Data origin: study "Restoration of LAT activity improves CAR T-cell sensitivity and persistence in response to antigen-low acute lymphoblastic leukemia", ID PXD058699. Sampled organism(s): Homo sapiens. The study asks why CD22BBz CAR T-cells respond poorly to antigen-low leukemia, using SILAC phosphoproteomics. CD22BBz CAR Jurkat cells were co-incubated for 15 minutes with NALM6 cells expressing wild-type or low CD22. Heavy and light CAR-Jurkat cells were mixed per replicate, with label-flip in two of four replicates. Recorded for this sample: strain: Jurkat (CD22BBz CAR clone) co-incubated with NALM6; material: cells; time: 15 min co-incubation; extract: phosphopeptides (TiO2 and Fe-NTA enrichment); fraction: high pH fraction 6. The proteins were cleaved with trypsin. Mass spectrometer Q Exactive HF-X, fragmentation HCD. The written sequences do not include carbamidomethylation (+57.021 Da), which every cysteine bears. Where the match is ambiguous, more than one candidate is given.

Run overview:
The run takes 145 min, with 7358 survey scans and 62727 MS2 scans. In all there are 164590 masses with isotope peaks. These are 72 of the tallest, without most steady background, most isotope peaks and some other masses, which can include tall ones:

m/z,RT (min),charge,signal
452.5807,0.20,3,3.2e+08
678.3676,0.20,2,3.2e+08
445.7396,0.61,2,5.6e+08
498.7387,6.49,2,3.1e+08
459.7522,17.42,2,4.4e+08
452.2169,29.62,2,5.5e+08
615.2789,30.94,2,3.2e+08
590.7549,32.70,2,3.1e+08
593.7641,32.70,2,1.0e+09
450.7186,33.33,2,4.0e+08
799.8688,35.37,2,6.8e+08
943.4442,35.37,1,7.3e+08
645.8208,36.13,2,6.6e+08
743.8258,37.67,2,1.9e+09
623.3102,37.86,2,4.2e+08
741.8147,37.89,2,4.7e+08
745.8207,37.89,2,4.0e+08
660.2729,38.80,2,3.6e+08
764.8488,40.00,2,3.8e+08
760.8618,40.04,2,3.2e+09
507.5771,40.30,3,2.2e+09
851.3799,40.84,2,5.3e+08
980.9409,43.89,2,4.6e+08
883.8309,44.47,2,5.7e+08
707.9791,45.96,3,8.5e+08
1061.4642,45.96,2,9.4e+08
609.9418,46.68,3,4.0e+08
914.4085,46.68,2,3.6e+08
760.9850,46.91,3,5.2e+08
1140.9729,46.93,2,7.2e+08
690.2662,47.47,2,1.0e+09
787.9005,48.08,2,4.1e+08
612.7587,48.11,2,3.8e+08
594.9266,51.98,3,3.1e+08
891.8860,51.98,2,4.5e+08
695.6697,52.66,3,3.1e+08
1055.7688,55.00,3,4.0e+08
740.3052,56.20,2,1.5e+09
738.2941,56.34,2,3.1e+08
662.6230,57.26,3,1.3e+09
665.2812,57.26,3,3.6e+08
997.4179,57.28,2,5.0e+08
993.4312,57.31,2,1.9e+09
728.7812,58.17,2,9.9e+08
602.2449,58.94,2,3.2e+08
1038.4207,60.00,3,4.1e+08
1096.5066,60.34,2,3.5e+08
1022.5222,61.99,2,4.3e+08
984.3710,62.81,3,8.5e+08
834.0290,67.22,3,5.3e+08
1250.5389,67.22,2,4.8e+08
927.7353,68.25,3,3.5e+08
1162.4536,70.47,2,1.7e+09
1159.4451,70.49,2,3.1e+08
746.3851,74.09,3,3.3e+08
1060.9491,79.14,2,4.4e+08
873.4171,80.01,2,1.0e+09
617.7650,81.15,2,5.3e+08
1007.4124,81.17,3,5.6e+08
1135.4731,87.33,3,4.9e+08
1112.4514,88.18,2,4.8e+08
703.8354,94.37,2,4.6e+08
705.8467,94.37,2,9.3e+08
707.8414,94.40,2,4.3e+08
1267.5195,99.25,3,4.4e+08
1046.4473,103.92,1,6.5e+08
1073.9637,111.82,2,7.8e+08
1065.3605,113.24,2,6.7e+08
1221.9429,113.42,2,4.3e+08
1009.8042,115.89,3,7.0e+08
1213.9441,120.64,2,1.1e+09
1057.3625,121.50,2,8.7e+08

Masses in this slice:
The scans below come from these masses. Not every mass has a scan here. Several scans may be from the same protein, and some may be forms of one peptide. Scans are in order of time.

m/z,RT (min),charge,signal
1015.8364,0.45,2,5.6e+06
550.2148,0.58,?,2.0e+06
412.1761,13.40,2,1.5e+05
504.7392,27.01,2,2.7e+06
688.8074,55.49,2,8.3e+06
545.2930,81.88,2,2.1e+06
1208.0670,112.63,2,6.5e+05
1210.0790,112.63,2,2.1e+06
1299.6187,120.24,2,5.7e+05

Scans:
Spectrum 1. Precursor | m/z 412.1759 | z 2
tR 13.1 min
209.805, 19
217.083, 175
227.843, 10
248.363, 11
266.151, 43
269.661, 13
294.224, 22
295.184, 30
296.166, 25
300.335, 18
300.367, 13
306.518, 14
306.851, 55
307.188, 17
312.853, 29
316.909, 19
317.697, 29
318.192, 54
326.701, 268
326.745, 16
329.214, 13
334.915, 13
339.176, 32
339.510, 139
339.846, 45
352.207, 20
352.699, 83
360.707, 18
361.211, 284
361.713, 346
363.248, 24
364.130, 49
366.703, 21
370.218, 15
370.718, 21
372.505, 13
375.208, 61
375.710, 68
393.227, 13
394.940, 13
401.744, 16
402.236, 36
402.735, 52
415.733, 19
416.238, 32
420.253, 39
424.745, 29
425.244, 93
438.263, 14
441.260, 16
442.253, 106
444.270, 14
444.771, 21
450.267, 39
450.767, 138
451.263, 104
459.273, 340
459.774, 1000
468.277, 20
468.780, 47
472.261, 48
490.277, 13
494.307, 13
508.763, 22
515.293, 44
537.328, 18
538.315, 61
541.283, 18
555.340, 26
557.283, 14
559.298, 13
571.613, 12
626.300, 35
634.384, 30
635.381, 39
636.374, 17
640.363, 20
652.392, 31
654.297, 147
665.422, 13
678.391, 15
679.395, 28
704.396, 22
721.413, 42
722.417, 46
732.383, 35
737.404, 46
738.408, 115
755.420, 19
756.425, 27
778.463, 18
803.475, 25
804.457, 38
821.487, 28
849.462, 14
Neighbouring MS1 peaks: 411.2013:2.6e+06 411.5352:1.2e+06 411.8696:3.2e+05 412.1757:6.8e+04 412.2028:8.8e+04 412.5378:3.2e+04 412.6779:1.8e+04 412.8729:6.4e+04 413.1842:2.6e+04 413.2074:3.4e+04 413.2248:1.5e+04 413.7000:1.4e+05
Marked peaks:
y3 +GGR[Label:13C(6)] 295.184
y4 +F 442.253
y5 +D 557.283
y6-98 626.300
Interpretation: VS[Phospho]DFGGR[Label:13C(6)], 0.65
Protein: Replication protein A 70 kDa DNA-binding subunit (RPA1, P27694), if the peptide is right

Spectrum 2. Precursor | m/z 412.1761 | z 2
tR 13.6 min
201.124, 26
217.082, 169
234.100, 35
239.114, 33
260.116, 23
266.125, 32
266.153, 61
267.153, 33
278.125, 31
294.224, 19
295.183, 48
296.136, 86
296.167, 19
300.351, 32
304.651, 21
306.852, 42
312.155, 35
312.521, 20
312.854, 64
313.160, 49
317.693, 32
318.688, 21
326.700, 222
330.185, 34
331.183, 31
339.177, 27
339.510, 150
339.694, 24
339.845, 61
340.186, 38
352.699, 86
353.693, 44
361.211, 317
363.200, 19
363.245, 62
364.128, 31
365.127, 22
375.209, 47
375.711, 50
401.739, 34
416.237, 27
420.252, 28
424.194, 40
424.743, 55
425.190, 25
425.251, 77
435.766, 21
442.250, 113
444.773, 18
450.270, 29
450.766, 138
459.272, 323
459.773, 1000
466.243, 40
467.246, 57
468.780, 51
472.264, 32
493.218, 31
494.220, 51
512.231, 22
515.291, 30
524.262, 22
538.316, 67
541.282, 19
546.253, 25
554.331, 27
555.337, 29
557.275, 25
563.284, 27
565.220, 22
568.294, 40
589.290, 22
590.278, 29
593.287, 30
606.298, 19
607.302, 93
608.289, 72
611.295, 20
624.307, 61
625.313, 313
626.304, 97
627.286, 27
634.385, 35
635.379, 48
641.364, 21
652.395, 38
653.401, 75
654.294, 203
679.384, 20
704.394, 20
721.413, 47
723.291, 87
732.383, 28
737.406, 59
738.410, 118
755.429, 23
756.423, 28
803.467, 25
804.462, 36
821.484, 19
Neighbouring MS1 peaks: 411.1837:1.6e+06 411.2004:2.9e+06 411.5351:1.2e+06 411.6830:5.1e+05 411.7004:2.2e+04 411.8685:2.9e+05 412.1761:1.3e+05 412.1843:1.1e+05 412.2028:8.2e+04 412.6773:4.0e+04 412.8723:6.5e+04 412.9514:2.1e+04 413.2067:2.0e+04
Marked peaks:
y3 +GGR[Label:13C(6)] 295.183
y4 +F 442.250
y5 +D 557.275
y6-98 626.304
Interpretation: VS[Phospho]DFGGR[Label:13C(6)], 0.70
Protein: Replication protein A 70 kDa DNA-binding subunit (RPA1, P27694), if the peptide is right

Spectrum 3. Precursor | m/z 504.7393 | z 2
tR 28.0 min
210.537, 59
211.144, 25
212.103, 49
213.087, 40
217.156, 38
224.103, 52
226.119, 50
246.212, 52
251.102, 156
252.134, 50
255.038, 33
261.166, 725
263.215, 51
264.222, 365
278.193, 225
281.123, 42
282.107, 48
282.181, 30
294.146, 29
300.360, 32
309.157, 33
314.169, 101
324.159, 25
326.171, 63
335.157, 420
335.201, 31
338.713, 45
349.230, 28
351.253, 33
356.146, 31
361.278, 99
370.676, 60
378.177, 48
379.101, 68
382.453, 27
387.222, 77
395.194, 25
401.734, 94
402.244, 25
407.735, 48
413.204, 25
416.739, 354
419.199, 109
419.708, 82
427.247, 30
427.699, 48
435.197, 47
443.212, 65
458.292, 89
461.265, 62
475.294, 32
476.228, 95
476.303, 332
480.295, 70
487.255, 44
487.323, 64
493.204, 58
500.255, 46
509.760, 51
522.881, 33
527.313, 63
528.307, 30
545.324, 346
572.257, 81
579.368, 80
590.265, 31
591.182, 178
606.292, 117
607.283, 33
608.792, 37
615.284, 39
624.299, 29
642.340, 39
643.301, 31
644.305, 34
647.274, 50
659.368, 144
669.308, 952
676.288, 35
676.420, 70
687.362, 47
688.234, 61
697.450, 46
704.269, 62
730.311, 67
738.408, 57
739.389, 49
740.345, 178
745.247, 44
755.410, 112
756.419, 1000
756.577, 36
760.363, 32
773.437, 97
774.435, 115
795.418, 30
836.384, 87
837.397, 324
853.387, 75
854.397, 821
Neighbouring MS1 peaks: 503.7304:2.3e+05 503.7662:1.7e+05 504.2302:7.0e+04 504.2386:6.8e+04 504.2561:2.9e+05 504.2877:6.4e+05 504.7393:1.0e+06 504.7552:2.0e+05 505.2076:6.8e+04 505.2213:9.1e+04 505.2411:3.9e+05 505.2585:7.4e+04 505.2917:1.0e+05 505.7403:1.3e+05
Marked peaks: nothing assigned
Interpretation: not identified

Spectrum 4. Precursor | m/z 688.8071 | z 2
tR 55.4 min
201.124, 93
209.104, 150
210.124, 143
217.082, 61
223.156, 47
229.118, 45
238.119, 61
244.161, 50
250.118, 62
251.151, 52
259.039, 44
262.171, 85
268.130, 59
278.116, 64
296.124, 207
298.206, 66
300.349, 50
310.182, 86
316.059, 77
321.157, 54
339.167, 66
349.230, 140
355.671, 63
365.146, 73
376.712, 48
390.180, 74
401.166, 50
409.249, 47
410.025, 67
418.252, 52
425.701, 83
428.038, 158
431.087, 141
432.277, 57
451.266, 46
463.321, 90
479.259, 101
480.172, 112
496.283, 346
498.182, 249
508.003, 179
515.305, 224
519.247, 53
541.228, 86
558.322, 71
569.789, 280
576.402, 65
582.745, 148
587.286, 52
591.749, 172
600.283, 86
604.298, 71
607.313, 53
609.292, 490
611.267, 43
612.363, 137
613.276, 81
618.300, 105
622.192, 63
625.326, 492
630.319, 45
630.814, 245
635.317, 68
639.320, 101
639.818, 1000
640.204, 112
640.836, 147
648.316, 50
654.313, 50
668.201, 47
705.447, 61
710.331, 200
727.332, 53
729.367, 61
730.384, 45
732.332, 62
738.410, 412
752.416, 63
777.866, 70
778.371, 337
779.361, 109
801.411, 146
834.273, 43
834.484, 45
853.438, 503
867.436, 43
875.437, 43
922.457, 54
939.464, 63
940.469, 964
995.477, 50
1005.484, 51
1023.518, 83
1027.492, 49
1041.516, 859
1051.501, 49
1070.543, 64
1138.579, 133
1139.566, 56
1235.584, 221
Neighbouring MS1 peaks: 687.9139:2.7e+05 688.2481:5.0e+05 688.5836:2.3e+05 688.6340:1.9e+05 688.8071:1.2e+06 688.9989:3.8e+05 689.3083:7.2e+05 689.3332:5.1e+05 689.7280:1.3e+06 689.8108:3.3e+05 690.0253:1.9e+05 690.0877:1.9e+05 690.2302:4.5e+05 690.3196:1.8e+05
Marked peaks:
y2 +ER[Label:13C(6)] 310.182
y3 +V 409.249
y4 +S 496.283
y5 +E 625.326
y6 +I 738.410
y7 +D 853.438
y8 +S 940.469
y9 +T 1041.516
y10 +P 1138.579
y10^2+ 569.789
y4-17 479.259
y5-18 607.313
y8-18 922.457
y11-98^2+ 604.298
b3-98 238.119
b4-98 339.167
b6-98 541.228
b7-98 654.313
prec-98^2+ 639.818
int(DI-28) 201.124
int(ES) 217.082
int(DI) 229.118
int(PTSD) 401.166
Interpretation: AS[Phospho]PTSDIESVER[Label:13C(6)], 0.99
Protein: DDB1- and CUL4-associated factor 5 (DCAF5, Q96JK2)

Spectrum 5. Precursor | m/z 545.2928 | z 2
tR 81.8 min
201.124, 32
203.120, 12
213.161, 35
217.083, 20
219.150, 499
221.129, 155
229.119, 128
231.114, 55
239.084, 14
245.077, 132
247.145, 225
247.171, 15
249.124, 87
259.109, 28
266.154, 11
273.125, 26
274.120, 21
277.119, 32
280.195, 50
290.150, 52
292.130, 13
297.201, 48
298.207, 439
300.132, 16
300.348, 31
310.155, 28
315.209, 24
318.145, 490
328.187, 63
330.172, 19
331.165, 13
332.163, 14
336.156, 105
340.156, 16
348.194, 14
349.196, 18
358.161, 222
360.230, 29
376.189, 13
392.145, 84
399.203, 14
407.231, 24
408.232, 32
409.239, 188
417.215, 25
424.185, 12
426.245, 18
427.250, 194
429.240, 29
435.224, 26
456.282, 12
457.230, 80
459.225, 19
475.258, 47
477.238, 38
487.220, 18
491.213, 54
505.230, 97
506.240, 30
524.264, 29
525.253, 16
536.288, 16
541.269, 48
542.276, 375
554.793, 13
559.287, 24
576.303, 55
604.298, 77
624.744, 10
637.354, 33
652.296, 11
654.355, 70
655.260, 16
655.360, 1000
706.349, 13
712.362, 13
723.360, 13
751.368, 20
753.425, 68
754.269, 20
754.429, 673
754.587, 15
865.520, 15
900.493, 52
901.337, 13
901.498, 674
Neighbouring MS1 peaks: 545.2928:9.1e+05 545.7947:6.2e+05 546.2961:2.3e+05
Marked peaks:
y2 +FK[Label:2H(4)] 298.207
y3 +E 427.250
y4 +D 542.276
y5 +L 655.360
y5^2+ 328.187
y6 +V 754.429
y7 +F 901.498
b3 +STF 336.156
b4 +V 435.224
y2-18 280.195
y3-18 409.239
y4-18 524.264
y4-17 525.253
y5-18 637.354
b3-18 318.145
b4-18 417.215
a4 407.231
prec-18^2+ 536.288
int(LD-28) 201.124
int(VL) 213.161
int(DE-28) 217.083
int(FV-28) 219.150
int(TF-28) 221.129
int(LD) 229.119
int(TF-18) 231.114
int(DE) 245.077
int(FV) 247.145
int(TF) 249.124
int(EF-18) 259.109
int(EF) 277.119
int(TFV) 348.194
int(LDE) 358.161
int(FVL) 360.230
int(DEF) 392.145
int(VLDE) 457.230
int(FVLD) 475.258
int(LDEF) 505.230
Interpretation: STFVLDEFK[Label:2H(4)], 0.99
Protein: Elongation factor 1-gamma (EEF1G, P26641)

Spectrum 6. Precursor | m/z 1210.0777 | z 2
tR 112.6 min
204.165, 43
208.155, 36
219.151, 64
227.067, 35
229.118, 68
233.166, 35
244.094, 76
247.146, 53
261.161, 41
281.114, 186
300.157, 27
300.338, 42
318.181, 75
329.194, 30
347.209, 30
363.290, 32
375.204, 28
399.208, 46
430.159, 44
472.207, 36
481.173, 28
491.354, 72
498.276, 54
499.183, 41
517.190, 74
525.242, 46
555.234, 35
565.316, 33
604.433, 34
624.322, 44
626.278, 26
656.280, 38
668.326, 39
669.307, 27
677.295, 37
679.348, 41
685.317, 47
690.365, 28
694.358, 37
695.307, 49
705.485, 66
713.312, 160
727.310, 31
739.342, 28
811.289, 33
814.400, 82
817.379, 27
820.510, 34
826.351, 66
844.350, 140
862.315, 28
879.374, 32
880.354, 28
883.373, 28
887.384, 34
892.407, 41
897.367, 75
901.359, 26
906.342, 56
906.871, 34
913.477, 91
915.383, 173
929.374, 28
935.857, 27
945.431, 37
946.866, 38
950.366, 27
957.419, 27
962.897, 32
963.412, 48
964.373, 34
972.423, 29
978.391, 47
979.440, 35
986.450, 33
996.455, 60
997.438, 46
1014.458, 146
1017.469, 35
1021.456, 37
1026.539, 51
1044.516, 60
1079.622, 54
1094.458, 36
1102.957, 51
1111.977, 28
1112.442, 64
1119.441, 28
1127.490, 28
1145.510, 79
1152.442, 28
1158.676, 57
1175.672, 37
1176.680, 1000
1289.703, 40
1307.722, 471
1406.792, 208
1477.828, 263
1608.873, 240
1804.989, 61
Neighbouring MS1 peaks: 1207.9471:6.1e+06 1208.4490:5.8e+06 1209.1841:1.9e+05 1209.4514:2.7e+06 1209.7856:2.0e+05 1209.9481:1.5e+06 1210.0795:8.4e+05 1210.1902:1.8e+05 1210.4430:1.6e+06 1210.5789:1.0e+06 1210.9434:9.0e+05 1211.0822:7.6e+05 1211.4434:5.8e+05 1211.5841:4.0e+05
Marked peaks:
y3 +VLK[Label:2H(4)] 363.290
y4 +Q 491.354
y5 +I 604.433
y6 +T 705.485
y7 +D 820.510
y10 +GTT 1079.622
y11 +P 1176.680
y12 +M 1307.722
y13 +V 1406.792
y14 +A 1477.828
y15 +M 1608.873
y17 +PV 1804.989
b8 811.289
b11 +MAV 1112.442
y11-18 1158.676
y12-18 1289.703
b5-98 430.159
b6-98 517.190
b8-98 713.312
b9-98 844.350
b10-98 915.383
b11-98 1014.458
b12-98 1145.510
int(PVMA) 399.208
int(PGTTD) 472.207
int(PVMAV) 498.276
Interpretation: S[Phospho]TSDGSPVMAVMPGTTDTIQVLK[Label:2H(4)], 0.50; or STSDGS[Phospho]PVMAVMPGTTDTIQVLK[Label:2H(4)], 0.35; or STS[Phospho]DGSPVMAVMPGTTDTIQVLK[Label:2H(4)], 0.05
Same sequence; the site is what is uncertain.
Protein: Endoribonuclease Dicer (DICER1, Q9UPY3)

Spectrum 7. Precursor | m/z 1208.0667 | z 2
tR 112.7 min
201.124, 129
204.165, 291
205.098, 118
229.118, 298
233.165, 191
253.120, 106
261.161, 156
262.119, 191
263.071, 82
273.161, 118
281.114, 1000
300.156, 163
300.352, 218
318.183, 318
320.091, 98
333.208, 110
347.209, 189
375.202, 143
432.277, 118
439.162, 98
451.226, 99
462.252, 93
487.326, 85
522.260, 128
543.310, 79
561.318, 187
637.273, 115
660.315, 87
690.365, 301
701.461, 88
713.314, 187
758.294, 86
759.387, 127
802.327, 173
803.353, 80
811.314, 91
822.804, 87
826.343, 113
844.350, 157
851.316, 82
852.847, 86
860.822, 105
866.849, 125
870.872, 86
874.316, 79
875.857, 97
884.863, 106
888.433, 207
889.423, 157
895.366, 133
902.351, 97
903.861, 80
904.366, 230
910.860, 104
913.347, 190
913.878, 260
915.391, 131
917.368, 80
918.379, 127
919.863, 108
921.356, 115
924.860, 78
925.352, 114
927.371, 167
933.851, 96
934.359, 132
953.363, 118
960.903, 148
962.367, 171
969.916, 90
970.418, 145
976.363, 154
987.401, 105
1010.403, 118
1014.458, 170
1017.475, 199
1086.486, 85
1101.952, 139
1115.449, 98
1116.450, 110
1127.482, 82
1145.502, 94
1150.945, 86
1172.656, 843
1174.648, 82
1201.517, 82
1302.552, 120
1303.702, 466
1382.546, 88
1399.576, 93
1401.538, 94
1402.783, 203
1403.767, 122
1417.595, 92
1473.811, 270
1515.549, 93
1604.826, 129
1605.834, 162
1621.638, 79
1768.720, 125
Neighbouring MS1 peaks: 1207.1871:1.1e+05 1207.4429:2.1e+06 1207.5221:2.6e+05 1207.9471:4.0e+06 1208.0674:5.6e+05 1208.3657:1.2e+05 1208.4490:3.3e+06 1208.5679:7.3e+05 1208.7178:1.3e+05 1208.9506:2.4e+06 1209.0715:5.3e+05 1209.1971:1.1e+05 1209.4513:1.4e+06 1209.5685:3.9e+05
Marked peaks:
y4 487.326
y6 +TI 701.461
y11 1172.656
y12 +M 1303.702
y13 +V 1402.783
y14 +A 1473.811
y15 +M 1604.826
b8-98 713.314
b9-98 844.350
b10-98 915.391
b11-98 1014.458
b12-98 1145.502
y15 M+1 1605.834
Interpretation: S[Phospho]TSDGSPVMAVMPGTTDTIQVLK, 0.50; or STSDGS[Phospho]PVMAVMPGTTDTIQVLK, 0.30
Same sequence; the site is what is uncertain.
Protein: Endoribonuclease Dicer (DICER1, Q9UPY3)

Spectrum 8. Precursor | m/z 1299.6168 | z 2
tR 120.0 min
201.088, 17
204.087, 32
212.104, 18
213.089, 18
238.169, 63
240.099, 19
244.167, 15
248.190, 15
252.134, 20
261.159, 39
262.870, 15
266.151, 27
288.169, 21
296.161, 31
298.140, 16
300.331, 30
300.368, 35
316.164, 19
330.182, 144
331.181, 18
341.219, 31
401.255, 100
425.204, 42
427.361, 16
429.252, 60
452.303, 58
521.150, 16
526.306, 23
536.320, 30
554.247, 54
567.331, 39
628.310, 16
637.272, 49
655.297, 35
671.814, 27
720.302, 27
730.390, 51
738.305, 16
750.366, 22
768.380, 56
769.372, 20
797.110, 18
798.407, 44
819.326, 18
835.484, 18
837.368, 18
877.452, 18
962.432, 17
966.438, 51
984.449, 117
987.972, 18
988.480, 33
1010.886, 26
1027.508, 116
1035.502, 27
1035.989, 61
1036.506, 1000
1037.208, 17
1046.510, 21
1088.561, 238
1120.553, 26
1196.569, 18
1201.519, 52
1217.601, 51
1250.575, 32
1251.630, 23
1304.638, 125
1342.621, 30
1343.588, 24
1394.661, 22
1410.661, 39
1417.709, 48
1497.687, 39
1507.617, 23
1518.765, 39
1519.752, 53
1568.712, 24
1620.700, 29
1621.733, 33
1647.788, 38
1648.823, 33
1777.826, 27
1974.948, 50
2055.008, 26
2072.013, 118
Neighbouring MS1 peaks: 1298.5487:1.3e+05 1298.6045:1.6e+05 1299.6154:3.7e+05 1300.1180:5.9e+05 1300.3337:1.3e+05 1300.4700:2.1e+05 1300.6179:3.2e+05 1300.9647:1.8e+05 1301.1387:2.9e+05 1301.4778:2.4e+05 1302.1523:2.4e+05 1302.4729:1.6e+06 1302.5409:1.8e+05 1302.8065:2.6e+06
Marked peaks:
y2 +SK[Label:2H(4)] 238.169
y4 +TI 452.303
y5 +D 567.331
y6 +Y 730.390
y7 +F 877.452
y9 +PN 1088.561
y10 +E 1217.601
y11 +S 1304.638
y12 +L 1417.709
y13 +T 1518.765
y14 +E 1647.788
y17 +PTE 1974.948
y17^2+ 987.972
y18 +P 2072.013
y18^2+ 1036.506
b2 +IF 261.159
y18-17 2055.008
y18-18^2+ 1027.508
y20-98^2+ 1120.553
b3-98 330.182
b4-98 429.252
b5-98 526.306
int(PN) 212.104
int(PPT) 296.161
int(PPTE) 425.204
int(PPTEE) 554.247
int(PPTEET) 655.297
int(PNFYDT) 738.305
y17^2+ M+1 988.480
Interpretation: IFS[Phospho]VPPTEETLSEPNFYDTISK[Label:2H(4)], 0.99
Protein: Small integral membrane protein 19 (SMIM19, Q96E16)

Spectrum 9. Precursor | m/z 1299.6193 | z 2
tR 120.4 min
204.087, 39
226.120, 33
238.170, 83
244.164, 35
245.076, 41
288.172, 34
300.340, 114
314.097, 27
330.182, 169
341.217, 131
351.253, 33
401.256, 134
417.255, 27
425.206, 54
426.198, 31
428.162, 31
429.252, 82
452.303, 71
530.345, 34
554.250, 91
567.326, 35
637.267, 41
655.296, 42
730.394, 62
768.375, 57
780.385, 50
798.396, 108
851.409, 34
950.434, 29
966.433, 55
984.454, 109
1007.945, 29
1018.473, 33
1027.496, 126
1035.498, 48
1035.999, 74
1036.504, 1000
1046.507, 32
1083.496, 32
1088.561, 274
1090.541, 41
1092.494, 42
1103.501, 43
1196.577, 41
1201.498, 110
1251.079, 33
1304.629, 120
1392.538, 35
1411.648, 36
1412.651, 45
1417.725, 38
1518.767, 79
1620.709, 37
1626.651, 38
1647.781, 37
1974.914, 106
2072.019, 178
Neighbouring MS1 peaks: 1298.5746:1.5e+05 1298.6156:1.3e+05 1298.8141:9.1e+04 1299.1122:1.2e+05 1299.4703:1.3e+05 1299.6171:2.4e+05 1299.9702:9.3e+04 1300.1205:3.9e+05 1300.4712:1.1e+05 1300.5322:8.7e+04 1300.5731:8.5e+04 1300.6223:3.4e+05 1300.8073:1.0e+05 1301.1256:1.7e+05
The same precursor as scan 8 and at about the same time. Shared peaks include scan 8's y9, y11, y12, y13, y14, y17, y18 and y18^2+.
Marked peaks:
y2 +SK[Label:2H(4)] 238.170
y3 +I 351.253
y4 +T 452.303
y5 +D 567.326
y6 +Y 730.394
y9 +PNF 1088.561
y11 +SE 1304.629
y12 +L 1417.725
y13 +T 1518.767
y14 +E 1647.781
y17 +PTE 1974.914
y18 +P 2072.019
y18^2+ 1036.504
b3 +IFS[Phospho] 428.162
y18-18^2+ 1027.496
b3-98 330.182
b4-98 429.252
int(PPTE) 425.206
int(PPTEE) 554.250
int(PNFYD) 637.267
int(PPTEET) 655.296
Interpretation: IFS[Phospho]VPPTEETLSEPNFYDTISK[Label:2H(4)], 0.99
Protein: Small integral membrane protein 19 (SMIM19, Q96E16)

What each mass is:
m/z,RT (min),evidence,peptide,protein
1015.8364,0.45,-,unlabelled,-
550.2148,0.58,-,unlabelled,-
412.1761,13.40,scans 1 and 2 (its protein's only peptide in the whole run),VS[Phospho]DFGGR[Label:13C(6)] (uncertain),"RPA1, if the peptide is right (rests on one peptide)"
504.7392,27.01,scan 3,unlabelled,-
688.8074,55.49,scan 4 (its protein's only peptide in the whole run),AS[Phospho]PTSDIESVER[Label:13C(6)],DCAF5 (rests on one peptide)
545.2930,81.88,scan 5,STFVLDEFK[Label:2H(4)],EEF1G
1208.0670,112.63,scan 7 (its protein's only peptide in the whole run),S[Phospho]TSDGSPVMAVMPGTTDTIQVLK (site uncertain),DICER1 (rests on one peptide)
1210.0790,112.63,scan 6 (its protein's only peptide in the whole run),S[Phospho]TSDGSPVMAVMPGTTDTIQVLK[Label:2H(4)] (site uncertain),DICER1 (rests on one peptide)
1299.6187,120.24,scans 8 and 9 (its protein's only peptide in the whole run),IFS[Phospho]VPPTEETLSEPNFYDTISK[Label:2H(4)],SMIM19 (rests on one peptide)